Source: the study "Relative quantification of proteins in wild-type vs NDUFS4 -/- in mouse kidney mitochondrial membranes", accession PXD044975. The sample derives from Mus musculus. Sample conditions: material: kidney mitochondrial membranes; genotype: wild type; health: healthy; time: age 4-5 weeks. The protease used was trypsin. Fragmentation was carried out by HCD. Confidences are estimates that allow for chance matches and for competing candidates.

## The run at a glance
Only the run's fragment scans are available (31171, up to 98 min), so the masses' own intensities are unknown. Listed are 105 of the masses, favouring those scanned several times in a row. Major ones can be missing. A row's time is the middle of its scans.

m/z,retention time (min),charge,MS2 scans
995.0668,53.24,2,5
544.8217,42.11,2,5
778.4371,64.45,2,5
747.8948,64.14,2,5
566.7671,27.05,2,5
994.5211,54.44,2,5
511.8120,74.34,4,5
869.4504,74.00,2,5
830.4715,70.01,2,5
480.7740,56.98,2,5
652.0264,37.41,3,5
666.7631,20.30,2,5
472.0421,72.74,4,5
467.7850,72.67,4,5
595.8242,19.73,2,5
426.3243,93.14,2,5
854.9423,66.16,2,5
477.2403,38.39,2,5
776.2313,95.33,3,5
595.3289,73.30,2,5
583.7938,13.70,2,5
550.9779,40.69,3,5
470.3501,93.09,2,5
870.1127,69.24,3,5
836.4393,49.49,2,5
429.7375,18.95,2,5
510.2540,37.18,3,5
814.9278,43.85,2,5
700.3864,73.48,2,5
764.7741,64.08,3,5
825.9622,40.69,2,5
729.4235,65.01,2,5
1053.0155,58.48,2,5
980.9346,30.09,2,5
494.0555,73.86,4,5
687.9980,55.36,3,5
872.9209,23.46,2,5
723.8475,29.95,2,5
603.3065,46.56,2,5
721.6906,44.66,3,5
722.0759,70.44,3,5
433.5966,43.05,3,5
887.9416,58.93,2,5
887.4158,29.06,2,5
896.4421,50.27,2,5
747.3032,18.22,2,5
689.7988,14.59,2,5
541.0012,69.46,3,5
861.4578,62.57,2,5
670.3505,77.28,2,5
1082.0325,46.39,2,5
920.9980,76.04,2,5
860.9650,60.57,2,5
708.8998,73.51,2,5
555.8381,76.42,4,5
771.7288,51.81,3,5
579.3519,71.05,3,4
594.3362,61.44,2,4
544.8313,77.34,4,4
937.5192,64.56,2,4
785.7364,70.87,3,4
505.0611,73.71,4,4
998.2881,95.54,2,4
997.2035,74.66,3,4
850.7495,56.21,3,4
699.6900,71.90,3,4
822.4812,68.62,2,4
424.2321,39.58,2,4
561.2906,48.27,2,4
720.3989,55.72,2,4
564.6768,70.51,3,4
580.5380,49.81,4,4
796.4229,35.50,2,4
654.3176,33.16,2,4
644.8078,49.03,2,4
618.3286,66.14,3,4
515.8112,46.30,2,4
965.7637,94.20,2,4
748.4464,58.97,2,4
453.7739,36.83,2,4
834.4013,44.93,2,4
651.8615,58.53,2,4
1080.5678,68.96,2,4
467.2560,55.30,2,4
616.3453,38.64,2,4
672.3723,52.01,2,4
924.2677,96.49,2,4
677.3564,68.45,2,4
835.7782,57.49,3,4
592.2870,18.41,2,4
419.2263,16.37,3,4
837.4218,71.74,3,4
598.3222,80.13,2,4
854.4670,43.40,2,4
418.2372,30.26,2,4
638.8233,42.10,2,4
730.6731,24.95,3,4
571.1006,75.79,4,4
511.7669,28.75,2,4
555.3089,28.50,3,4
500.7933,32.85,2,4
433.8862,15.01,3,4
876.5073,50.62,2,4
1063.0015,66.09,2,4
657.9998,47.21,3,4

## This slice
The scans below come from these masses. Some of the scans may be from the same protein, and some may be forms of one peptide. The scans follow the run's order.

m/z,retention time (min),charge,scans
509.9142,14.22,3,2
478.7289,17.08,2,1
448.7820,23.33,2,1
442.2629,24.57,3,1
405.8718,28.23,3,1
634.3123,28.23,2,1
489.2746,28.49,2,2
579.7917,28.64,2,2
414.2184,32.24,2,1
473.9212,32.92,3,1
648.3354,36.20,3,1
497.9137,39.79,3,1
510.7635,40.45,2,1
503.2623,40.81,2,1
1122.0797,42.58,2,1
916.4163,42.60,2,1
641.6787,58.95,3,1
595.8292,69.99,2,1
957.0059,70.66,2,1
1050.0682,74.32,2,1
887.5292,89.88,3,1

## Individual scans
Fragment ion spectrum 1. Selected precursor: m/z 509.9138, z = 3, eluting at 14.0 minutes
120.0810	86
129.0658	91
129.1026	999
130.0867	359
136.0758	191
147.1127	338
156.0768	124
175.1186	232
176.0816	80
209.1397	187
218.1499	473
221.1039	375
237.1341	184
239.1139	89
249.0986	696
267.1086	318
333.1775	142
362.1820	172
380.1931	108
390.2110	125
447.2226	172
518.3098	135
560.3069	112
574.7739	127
Putative peptide: EHLTDEDKLNN[Deamidated]AK
Posterior probability: 95%
Peaks accounted for: y1-18 129.1026, y1-17 130.0867, y1 147.1127, y2 218.1499, a2 239.1139, b2-18 249.0986, b2 267.1086, y3 333.1775, b3-18 362.1820, b3 380.1931, y4 447.2226, y5 560.3069, y10^2 574.7739

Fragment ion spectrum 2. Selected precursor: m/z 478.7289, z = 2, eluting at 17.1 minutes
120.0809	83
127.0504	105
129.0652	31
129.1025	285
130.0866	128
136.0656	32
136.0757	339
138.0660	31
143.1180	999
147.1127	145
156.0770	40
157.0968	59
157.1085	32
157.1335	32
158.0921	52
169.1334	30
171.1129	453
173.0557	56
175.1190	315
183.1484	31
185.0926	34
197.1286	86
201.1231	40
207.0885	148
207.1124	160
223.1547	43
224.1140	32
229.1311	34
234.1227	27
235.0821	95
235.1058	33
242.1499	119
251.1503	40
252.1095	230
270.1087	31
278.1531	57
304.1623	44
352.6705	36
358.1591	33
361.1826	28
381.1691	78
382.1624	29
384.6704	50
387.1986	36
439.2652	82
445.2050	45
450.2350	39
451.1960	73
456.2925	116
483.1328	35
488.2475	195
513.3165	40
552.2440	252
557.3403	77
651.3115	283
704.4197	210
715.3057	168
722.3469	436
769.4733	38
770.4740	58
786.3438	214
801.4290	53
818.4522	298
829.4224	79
Putative peptide: GLAYTM[Oxidation]ER
Posterior probability: 99%
Peaks accounted for: imm(Y) 136.0757, a2 143.1180, y1-18 157.1085, y1-17 158.0921, b2 171.1129, y1 175.1190, internal AY-28 207.1124, internal AY 235.1058, b3 242.1499, y2 304.1623, y5^2 358.1591, y6-18^2 384.6704, b4-18 387.1986, y3 451.1960, b5-18 488.2475, y4 552.2440, y5-64 651.3115, y5 715.3057, y6-64 722.3469, y6 786.3438

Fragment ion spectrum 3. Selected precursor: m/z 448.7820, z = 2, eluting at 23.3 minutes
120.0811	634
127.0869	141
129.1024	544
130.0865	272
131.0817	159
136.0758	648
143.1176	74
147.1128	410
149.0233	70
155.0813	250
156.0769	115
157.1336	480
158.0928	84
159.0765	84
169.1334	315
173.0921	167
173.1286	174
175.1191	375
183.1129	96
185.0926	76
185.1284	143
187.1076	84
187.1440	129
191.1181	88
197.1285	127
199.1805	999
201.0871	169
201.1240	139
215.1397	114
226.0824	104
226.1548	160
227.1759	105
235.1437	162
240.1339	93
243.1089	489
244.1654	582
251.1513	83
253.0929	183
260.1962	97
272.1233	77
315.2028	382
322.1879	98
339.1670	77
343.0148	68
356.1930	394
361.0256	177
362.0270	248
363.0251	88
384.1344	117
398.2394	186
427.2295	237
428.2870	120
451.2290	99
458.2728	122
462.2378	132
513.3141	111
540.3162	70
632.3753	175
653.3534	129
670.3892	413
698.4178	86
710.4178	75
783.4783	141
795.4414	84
Putative peptide: LLNQIAPK
Posterior probability: 99%
Peaks accounted for: y1-18 129.1024, y1-17 130.0865, y1 147.1128, a2 199.1805, y2-18 226.1548, b2 227.1759, y2 244.1654, y3 315.2028, internal LNQ 356.1930, internal NQIA 427.2295, y4 428.2870, y6 670.3892, y7 783.4783

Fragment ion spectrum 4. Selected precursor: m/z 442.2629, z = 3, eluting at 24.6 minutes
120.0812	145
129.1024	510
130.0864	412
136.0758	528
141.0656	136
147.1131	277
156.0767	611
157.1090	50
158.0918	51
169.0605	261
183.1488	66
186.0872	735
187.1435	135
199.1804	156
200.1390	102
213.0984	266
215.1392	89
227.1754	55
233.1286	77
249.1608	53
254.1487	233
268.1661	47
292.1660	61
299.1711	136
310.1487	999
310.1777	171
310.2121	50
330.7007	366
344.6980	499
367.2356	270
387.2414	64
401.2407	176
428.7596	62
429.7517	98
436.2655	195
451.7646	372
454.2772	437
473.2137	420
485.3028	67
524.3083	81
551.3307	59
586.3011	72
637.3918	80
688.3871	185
Putative peptide: RPLSPHLTIYK
Posterior probability: 99%
Peaks accounted for: y1-18 129.1024, y1-17 130.0864, imm(Y) 136.0758, y1 147.1131, y2-18 292.1660, y2 310.1777, b6^2 344.6980, b7^2 401.2407, b8^2 451.7646, b4 454.2772, y4 524.3083, b5 551.3307, y5 637.3918, b6 688.3871

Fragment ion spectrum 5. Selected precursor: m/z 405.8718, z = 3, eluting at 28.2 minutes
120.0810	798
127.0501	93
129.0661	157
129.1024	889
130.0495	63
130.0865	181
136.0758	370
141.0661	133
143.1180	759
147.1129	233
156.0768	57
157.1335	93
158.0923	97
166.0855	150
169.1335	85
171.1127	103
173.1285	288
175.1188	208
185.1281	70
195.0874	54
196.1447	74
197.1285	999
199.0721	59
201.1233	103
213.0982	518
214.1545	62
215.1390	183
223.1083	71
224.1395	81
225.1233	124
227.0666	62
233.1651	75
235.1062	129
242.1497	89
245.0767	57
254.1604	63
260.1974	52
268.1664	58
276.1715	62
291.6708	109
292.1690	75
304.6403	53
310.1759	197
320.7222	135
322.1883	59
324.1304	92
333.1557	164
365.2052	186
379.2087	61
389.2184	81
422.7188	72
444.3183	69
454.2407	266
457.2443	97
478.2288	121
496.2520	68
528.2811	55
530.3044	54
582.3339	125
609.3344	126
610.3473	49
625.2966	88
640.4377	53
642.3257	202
Putative peptide: ELEDFKLQHG
Posterior probability: 99%
Peaks accounted for: imm(F) 120.0810, y2-18 195.0874, y2 213.0982, a2 215.1390, b2-18 225.1233, y5^2 291.6708, y3-17 324.1304, y6^2 365.2052, internal LQH 379.2087, y7^2 422.7188, y4 454.2407, y5 582.3339

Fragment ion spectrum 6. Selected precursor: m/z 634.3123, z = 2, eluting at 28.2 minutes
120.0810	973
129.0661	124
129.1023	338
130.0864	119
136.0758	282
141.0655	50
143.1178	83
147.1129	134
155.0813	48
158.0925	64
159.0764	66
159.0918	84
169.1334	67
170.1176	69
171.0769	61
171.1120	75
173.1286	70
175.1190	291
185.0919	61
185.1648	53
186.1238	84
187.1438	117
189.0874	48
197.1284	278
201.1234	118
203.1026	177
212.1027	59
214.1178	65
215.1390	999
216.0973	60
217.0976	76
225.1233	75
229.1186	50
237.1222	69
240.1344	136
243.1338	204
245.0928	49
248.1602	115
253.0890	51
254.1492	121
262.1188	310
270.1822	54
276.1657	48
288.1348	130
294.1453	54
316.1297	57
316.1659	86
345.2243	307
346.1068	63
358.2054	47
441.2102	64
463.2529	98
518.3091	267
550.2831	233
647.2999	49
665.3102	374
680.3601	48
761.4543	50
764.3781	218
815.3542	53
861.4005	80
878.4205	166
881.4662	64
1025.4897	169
Putative peptide: EIFNVDSSQTK
Posterior probability: 99%
Peaks accounted for: imm(F) 120.0810, y1-18 129.1023, y1-17 130.0864, y1 147.1129, internal NV-28 186.1238, internal NV 214.1178, a2 215.1390, internal SQ 216.0973, b2-18 225.1233, b2 243.1338, y2 248.1602, internal FN 262.1188, y3-18 358.2054, y4 463.2529, y5 550.2831, y6-18 647.2999, y6 665.3102, y7 764.3781, y8-17 861.4005, y8 878.4205, y9 1025.4897

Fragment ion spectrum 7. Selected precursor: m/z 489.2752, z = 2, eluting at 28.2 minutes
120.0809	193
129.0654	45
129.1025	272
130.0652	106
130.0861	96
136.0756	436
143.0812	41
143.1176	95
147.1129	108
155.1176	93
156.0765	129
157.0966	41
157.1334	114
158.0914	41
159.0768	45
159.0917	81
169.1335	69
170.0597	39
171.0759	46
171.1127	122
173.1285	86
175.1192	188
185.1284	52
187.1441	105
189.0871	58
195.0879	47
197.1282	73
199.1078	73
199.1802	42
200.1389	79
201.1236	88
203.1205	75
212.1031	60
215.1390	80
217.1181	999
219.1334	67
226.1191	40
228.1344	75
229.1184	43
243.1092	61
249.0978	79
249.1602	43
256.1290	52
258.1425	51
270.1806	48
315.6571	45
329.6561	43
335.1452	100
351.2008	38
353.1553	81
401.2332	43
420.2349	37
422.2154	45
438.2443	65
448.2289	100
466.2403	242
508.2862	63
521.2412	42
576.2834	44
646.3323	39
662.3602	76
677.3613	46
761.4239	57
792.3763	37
Putative peptide: HGGTIPVVPT
Posterior probability: 99%
Peaks accounted for: b2 195.0879, y2-18 199.1078, y2 217.1181, b4-18 335.1452, b4 353.1553, a5 438.2443, b5-18 448.2289, b5 466.2403, b7 662.3602, b8 761.4239

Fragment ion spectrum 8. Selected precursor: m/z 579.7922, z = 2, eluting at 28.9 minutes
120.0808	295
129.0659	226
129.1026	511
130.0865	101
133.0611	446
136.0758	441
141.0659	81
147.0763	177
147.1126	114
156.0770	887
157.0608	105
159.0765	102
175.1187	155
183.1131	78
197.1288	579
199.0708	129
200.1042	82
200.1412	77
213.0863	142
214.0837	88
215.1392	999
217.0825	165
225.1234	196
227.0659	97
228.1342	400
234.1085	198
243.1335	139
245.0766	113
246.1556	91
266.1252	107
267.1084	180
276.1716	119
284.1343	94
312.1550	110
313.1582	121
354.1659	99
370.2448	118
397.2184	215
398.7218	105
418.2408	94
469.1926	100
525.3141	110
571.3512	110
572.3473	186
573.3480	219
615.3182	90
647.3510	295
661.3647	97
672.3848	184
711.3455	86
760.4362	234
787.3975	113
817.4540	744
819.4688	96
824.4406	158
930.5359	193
Compared with scan 5, this peptide measures about 57.02 Da lighter. Shifted by that mass: that scan's y2 to 156.0770 (y1 here), y4 to 397.2184 (y3 here), y5 to 525.3141 (y4 here).
Putative peptide: ELEDFKLQH
Posterior probability: 99%
Peaks accounted for: imm(F) 120.0808, y1 156.0770, a2 215.1392, b2-18 225.1234, b2 243.1335, y2-18 266.1252, y2-17 267.1084, y2 284.1343, b3-18 354.1659, internal KLQ 370.2448, y3 397.2184, b4-18 469.1926, y4 525.3141, y5 672.3848, y6 787.3975

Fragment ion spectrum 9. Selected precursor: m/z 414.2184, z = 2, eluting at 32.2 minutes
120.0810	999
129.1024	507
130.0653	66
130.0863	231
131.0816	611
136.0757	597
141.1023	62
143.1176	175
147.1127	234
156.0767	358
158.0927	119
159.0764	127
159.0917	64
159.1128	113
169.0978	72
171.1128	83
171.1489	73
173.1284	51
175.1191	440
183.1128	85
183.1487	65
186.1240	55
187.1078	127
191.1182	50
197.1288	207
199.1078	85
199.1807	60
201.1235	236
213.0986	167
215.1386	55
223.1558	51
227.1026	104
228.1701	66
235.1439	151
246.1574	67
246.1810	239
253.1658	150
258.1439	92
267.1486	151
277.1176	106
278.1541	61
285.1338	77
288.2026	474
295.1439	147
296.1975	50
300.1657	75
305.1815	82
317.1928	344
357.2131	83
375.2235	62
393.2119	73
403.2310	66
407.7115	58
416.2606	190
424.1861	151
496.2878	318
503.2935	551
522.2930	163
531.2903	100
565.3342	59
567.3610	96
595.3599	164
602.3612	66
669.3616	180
Putative peptide: SAFFEVK
Posterior probability: 85%
Peaks accounted for: imm(F) 120.0810, y1-18 129.1024, y1-17 130.0863, a2 131.0816, y1 147.1127, b2 159.0764, y2-18 228.1701, y2 246.1810, y3-18 357.2131, y3 375.2235, internal FFE 424.1861, y4 522.2930, y5 669.3616

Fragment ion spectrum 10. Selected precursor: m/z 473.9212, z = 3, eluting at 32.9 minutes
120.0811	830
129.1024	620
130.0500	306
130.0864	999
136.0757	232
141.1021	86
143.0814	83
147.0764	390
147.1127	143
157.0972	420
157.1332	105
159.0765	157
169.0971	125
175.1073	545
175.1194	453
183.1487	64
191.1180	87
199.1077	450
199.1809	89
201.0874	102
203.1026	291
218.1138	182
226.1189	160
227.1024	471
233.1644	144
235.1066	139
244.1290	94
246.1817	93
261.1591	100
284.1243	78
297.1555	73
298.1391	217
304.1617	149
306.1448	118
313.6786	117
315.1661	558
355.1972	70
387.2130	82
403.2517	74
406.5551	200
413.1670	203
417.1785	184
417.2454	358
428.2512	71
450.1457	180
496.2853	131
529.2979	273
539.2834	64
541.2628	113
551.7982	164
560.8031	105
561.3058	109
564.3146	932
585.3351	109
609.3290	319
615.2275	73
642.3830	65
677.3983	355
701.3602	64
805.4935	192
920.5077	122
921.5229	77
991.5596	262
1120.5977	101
Putative peptide: TTPEADKIFLER
Posterior probability: 99%
Peaks accounted for: imm(F) 120.0811, a2 175.1073, y1 175.1194, b2 203.1026, internal PEA 298.1391, y2 304.1617, internal ADK 315.1661, y6^2 403.2517, y10^3 406.5551, internal PEAD 413.1670, y3 417.2454, internal ADKI 428.2512, y8^2 496.2853, internal PEADK 541.2628, y9-18^2 551.7982, y9^2 560.8031, y9^2+i 561.3058, y4 564.3146, y10^2 609.3290, y5 677.3983, y6 805.4935, y8 991.5596, y9 1120.5977

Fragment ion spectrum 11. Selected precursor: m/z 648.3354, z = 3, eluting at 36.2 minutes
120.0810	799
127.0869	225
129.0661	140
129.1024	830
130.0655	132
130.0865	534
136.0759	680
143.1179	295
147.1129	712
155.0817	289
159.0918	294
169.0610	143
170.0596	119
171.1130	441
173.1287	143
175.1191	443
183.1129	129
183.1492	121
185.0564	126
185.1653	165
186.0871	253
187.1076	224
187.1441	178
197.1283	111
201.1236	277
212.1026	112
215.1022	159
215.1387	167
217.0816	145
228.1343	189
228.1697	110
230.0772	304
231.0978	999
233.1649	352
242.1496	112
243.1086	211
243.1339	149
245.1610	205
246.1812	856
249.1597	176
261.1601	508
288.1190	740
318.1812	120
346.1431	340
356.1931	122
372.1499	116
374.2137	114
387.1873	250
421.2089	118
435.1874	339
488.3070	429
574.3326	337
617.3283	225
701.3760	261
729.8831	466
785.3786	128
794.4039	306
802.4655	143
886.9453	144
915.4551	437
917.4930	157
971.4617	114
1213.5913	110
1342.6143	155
Putative peptide: IGGQEGPAPTRFEDLEVK
Posterior probability: 99%
Peaks accounted for: imm(F) 120.0810, y1-18 129.1024, y1-17 130.0865, a2 143.1179, y1 147.1129, b2 171.1130, b3 228.1343, y2-18 228.1697, internal GGQ 243.1086, y2 246.1812, b4 356.1931, internal GGQE 372.1499, y4 488.3070, y10^2 617.3283, y12^2 701.3760, y13^2 729.8831, y14^2 794.4039, y16^2 886.9453, y17^2 915.4551

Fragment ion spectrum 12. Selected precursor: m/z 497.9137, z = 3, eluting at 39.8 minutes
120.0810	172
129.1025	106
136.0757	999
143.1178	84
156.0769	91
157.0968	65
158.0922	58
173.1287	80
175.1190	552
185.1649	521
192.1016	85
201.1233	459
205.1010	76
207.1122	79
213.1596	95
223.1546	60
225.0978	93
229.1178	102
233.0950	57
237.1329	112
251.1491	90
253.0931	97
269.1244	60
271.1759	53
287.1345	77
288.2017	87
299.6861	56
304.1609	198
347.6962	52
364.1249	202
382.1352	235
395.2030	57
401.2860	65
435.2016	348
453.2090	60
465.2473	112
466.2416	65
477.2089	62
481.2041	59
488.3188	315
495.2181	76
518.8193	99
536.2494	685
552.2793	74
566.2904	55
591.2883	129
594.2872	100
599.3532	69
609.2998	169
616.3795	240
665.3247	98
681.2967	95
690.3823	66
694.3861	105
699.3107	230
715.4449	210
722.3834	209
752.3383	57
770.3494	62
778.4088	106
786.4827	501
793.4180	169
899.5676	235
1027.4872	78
Putative peptide: DIVHSGLAYTMER
Posterior probability: 99%
Peaks accounted for: imm(Y) 136.0757, y1-17 158.0922, y1 175.1190, internal IV-28 185.1649, a2 201.1233, internal TM-28 205.1010, internal IV 213.1596, internal HS 225.0978, b2 229.1178, internal TM 233.0950, internal VH 237.1329, y2-17 287.1345, y2 304.1609, internal HSGL 395.2030, y3 435.2016, b4 465.2473, y4 536.2494, b5 552.2793, b6-18 591.2883, b6 609.2998, y5-18 681.2967, a7 694.3861, y5 699.3107, b7 722.3834, y6-18 752.3383, y6 770.3494, b8 793.4180, y9 1027.4872

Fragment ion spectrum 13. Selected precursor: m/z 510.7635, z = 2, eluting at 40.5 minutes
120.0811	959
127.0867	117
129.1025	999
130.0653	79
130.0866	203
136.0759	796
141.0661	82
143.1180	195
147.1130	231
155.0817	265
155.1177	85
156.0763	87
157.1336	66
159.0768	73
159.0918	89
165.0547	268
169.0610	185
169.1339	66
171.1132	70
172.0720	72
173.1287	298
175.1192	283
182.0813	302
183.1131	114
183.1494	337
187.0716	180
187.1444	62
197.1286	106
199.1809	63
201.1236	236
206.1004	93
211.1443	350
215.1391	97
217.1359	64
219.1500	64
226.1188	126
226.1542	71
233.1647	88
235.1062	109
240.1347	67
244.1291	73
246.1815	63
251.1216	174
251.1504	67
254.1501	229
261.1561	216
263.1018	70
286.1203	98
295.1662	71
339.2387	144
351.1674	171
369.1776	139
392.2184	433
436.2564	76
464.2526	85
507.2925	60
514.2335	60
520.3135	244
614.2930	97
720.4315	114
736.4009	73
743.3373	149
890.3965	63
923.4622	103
Putative peptide: PGMLDFVNK
Posterior probability: 99%
Peaks accounted for: imm(F) 120.0811, a2 127.0867, y1-18 129.1025, y1-17 130.0866, y1 147.1130, b2 155.0817, y2-17 244.1291, y4^2 254.1501, y2 261.1561, b3 286.1203, y4 507.2925, b5 514.2335, y8 923.4622

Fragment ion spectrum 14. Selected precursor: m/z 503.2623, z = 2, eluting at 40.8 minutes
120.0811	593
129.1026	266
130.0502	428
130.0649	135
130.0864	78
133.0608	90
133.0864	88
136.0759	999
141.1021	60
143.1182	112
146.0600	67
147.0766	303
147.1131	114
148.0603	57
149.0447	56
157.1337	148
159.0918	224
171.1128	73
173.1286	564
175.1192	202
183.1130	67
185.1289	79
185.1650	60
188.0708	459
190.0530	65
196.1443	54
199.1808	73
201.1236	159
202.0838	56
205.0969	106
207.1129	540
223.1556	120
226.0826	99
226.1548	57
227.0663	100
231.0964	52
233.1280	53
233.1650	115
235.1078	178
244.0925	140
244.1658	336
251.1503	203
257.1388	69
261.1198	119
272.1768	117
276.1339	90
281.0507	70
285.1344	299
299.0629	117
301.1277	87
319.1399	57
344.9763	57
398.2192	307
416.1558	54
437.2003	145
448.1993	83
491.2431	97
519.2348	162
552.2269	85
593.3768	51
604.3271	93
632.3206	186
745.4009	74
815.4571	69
Putative peptide: AYFHLLNQ
Posterior probability: 98%
Peaks accounted for: imm(F) 120.0811, y1-17 130.0502, imm(Y) 136.0759, y1 147.0766, a2 207.1129, b2 235.1078, y2-17 244.0925, y2 261.1198, internal FHL 398.2192, internal YFH 448.1993, a4 491.2431, b4 519.2348, a5 604.3271, b5 632.3206, b6 745.4009

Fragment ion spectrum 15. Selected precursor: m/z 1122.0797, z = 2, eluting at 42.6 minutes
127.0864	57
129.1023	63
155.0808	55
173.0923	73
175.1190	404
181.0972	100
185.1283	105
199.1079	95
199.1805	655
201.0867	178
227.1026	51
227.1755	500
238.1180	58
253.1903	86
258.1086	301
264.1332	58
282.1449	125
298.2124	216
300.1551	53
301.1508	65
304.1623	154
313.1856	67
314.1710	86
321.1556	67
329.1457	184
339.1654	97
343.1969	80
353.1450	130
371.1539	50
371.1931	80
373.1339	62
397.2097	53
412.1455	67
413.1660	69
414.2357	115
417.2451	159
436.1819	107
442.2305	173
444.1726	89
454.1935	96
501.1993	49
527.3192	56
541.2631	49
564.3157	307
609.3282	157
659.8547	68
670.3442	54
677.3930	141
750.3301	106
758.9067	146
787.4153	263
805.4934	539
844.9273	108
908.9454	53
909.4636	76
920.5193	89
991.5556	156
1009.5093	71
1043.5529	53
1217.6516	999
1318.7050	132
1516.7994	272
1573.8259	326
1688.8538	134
Against scan 10, the neutral mass is about 823.40 Da heavier. Shared peaks include scan 10's y1, y2, y3, y4, y5, y6, y8 and y10^2.
Putative peptide: IIAEGAN[Deamidated]GPTTPEADKIFLER
Posterior probability: 99%
Peaks accounted for: internal GP-28 127.0864, internal GP 155.0808, internal AE-28 173.0923, y1 175.1190, internal PT-18 181.0972, internal IA 185.1283, internal PT 199.1079, a2 199.1805, internal AE 201.0867, internal PE 227.1026, b2 227.1755, internal AEG 258.1086, internal PTT-18 282.1449, b3 298.2124, internal PTT 300.1551, y2 304.1623, internal IAE 314.1710, internal AEGA 329.1457, internal N[Deamidated]GPT 371.1539, internal IAEG 371.1931, internal EGAN[Deamidated] 373.1339, internal PTTP 397.2097, internal PEAD 413.1660, y3 417.2451, internal PEADK 541.2631, y4 564.3157, y10^2 609.3282, y11^2 659.8547, b7 670.3442, y5 677.3930, y13^2 758.9067, y14^2 787.4153, y6 805.4934, y15^2 844.9273, y7 920.5193, y8 991.5556, y10 1217.6516, y11 1318.7050, y13 1516.7994, y14 1573.8259, y15 1688.8538

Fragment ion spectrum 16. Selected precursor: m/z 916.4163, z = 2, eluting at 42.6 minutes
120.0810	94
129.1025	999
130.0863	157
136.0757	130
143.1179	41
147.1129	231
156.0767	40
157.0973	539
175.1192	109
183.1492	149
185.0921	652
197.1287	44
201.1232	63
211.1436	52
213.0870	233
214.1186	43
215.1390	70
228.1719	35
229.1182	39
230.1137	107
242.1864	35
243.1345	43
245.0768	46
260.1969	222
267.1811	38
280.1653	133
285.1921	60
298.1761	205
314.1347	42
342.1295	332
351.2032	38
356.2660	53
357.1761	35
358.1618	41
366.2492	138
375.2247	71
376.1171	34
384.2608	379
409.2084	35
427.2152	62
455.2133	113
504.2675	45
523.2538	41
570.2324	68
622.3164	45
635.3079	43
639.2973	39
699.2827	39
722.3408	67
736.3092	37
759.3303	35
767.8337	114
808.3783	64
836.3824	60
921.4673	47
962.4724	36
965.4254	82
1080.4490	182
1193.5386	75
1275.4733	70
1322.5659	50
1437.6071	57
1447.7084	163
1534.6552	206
Putative peptide: SPLPDEIDENSMEDIK
Posterior probability: 99%
Peaks accounted for: y1-18 129.1025, y1-17 130.0863, y1 147.1129, a2 157.0973, internal PL-28 183.1492, b2 185.0921, internal ID-28 201.1232, internal PL 211.1436, internal PD 213.0870, internal EI-28 215.1390, internal ID 229.1182, y2-18 242.1864, internal EI 243.1345, internal DE 245.0768, y2 260.1969, b3-18 280.1653, b3 298.1761, internal PDE 342.1295, internal DEI 358.1618, y3 375.2247, internal MED 376.1171, internal LPDE 455.2133, y4 504.2675, y5 635.3079, b6 639.2973, internal PDEIDE 699.2827, y6 722.3408, y13^2 767.8337, y7 836.3824, y8 965.4254, y9 1080.4490, y10 1193.5386, y12 1437.6071, y13 1534.6552

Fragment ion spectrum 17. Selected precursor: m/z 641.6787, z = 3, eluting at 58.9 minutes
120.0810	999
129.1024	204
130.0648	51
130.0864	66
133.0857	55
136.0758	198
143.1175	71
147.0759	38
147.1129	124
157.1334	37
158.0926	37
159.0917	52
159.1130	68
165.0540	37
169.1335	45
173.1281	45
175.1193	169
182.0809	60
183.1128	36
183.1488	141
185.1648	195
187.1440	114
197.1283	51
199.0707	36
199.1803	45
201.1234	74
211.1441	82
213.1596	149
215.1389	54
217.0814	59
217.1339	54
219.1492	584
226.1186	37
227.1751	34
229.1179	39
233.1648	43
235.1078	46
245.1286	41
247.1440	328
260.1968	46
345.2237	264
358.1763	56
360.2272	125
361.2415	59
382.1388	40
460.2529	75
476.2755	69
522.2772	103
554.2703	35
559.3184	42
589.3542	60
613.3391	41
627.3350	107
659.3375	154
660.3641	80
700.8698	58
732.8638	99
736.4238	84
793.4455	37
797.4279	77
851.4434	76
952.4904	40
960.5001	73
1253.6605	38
Putative peptide: FVLVFPLM[Oxidation]YHSLN[Deamidated]GIR
Posterior probability: 99%
Peaks accounted for: imm(F) 120.0810, imm(Y) 136.0758, y1-17 158.0926, internal SL-28 173.1281, y1 175.1193, internal SL-18 183.1128, internal PL-28 183.1488, internal VL-28 185.1648, internal SL 201.1234, internal PL 211.1441, internal VL 213.1596, internal FP-28 217.1339, a2 219.1492, internal LN[Deamidated] 229.1179, internal FP 245.1286, b2 247.1440, y3 345.2237, b3 360.2272, y4 460.2529, y9^2 554.2703, y11-64^2 627.3350, y11^2 659.3375, y6 660.3641, y12-64^2 700.8698, y12^2 732.8638, y7 797.4279, y8 960.5001, y11-64 1253.6605

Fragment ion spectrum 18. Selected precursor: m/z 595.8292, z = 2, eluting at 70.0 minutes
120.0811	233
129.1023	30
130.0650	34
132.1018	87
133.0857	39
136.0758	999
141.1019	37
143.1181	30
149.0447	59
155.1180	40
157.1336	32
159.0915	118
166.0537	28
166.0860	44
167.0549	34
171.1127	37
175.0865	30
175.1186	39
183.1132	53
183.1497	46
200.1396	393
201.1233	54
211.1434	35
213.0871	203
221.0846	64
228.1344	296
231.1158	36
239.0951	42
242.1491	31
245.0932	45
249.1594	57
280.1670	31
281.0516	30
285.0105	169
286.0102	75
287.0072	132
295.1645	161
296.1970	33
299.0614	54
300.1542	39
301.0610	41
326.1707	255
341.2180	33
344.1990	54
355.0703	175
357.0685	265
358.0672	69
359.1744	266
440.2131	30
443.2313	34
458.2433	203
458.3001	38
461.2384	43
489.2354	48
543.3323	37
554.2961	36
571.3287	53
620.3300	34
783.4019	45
Putative peptide: NIMVIPDLYL
Posterior probability: 99%
Peaks accounted for: y1 132.1018, imm(Y) 136.0758, internal IP-28 183.1497, a2 200.1396, internal IP 211.1434, internal PD 213.0871, b2 228.1344, internal MV 231.1158, y2 295.1645, internal IPD 326.1707, internal IMV 344.1990, b3 359.1744, b4 458.2433, internal PDLY 489.2354, a5 543.3323, b5-17 554.2961, b5 571.3287, y5 620.3300, b7 783.4019

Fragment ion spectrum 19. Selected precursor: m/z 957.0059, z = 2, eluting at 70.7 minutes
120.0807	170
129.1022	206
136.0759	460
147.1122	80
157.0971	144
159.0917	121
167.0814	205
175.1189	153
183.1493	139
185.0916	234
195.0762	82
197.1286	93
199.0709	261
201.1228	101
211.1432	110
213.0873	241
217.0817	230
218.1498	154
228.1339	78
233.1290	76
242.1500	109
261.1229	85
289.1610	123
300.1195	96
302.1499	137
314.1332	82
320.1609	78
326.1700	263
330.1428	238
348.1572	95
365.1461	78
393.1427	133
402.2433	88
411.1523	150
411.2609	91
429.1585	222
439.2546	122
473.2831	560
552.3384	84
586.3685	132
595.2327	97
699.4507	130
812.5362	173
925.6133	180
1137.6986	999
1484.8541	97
Putative peptide: [Gln->pyro-Glu]-QTSEPSYPDILLIAINR
Posterior probability: 99%
Peaks accounted for: imm(Y) 136.0759, y1 175.1189, a2 185.0916, b2-18 195.0762, internal SE-18 199.0709, b2 213.0873, internal SE 217.0817, internal IN 228.1339, internal YP-28 233.1290, internal YP 261.1229, y2 289.1610, b3 300.1195, internal SEP 314.1332, internal PDI 326.1700, internal PSY-18 330.1428, internal PSY 348.1572, y3 402.2433, b4-18 411.1523, b4 429.1585, internal PDIL 439.2546, y4 473.2831, internal PDILL 552.3384, y5 586.3685, b6-18 595.2327, y6 699.4507, y7 812.5362, y8 925.6133, y10 1137.6986, y13 1484.8541

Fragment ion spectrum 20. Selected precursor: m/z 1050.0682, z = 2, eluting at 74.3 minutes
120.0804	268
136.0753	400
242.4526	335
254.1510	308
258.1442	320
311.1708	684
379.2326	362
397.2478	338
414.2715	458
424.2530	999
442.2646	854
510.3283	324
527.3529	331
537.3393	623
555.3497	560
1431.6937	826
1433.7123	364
Putative peptide: GLSALLLPGNFESYLMFVK
Posterior probability: 60%
Peaks accounted for: imm(F) 120.0804, imm(Y) 136.0753, b3 258.1442, b4-18 311.1708, a5 414.2715, b5-18 424.2530, b5 442.2646, a6 527.3529, b6-18 537.3393, b6 555.3497, y12 1431.6937

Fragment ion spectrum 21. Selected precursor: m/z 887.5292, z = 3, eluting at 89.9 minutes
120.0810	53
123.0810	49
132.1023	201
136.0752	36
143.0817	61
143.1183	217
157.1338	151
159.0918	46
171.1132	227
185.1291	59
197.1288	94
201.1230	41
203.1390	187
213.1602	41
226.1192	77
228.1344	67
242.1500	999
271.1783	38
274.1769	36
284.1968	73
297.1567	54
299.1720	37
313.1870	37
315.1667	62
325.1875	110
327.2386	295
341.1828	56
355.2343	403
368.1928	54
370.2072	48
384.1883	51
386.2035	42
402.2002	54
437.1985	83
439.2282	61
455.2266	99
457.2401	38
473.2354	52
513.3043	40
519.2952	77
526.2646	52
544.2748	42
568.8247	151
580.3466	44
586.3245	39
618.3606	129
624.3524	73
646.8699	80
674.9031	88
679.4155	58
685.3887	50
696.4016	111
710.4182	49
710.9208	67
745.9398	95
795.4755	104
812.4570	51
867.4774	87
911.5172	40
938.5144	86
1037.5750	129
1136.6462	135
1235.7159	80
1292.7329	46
Putative peptide: GLAIPQVWLSGVAVVVLAVLSSGGLAAL
Posterior probability: 90%
Peaks accounted for: y1 132.1023, a2 143.1183, imm(W) 159.0918, b2 171.1132, y2-18 185.1291, y2 203.1390, internal GVA 228.1344, b3 242.1500, y3 274.1769, internal VLA 284.1968, internal GGLA 299.1720, internal GLAA 313.1870, internal SGVA 315.1667, internal PQV 325.1875, a4 327.2386, b4 355.2343, b6 580.3466, internal PQVWL 624.3524, b7 679.4155, b13 1292.7329

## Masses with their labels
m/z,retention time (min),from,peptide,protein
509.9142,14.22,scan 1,EHLTDEDKLNN[Deamidated]AK,Pls1
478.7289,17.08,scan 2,GLAYTM[Oxidation]ER,Glud1
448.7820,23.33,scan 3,LLNQIAPK,Pls1 (or a close relative)
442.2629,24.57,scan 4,RPLSPHLTIYK,Sdhc
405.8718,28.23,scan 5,ELEDFKLQHG,Glud1
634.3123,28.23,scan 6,EIFNVDSSQTK,Myo7b
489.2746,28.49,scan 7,HGGTIPVVPT,Glud1
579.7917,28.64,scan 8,ELEDFKLQH,Glud1
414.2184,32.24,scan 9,SAFFEVK,Myo7b (or a close relative)
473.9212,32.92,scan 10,TTPEADKIFLER,Glud1
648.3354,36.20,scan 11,IGGQEGPAPTRFEDLEVK,Myo7b
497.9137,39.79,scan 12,DIVHSGLAYTMER,Glud1
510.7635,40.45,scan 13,PGMLDFVNK,Eci2
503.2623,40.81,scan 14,AYFHLLNQ,Pls1 (or a close relative)
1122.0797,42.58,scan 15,IIAEGAN[Deamidated]GPTTPEADKIFLER,Glud1
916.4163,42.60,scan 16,SPLPDEIDENSMEDIK,Clic4
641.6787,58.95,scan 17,FVLVFPLM[Oxidation]YHSLN[Deamidated]GIR,Sdhc
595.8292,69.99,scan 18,NIMVIPDLYL,Glud1
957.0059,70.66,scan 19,[Gln->pyro-Glu]-QTSEPSYPDILLIAINR,Myo7b
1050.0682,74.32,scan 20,GLSALLLPGNFESYLMFVK (uncertain),"Sdhc, if the peptide is right"
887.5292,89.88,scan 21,GLAIPQVWLSGVAVVVLAVLSSGGLAAL,Sdhc

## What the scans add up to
- Scans 1, 3 and 14: 3 peptides of Plastin-1 (Pls1, Q3V0K9). These scans cover residues 300-311 and 574-586 of its 630 residues. 2 of the peptides could also come from a close relative.
- Scans 2, 5, 7, 8, 10, 12, 15 and 18: 8 peptides of Glutamate dehydrogenase 1, mitochondrial (Glud1, P26443). These scans cover residues 347-356, 400-430, 481-490 and 504-516 of its 558 residues.
- Scans 4, 17 and 21: 3 peptides of Succinate dehydrogenase cytochrome b560 subunit, mitochondrial (Sdhc, Q9CZB0). These scans cover residues 50-60, 118-133 and 142-169 of its 169 residues. Scan 20 may belong here too.
- Scans 6, 9, 11 and 19: 4 peptides of Unconventional myosin-VIIb (Myo7b, Q99MZ6). These scans cover residues 591-601, 926-943 and 2006-2029 of its 2113 residues. 1 of the peptides could also come from a close relative.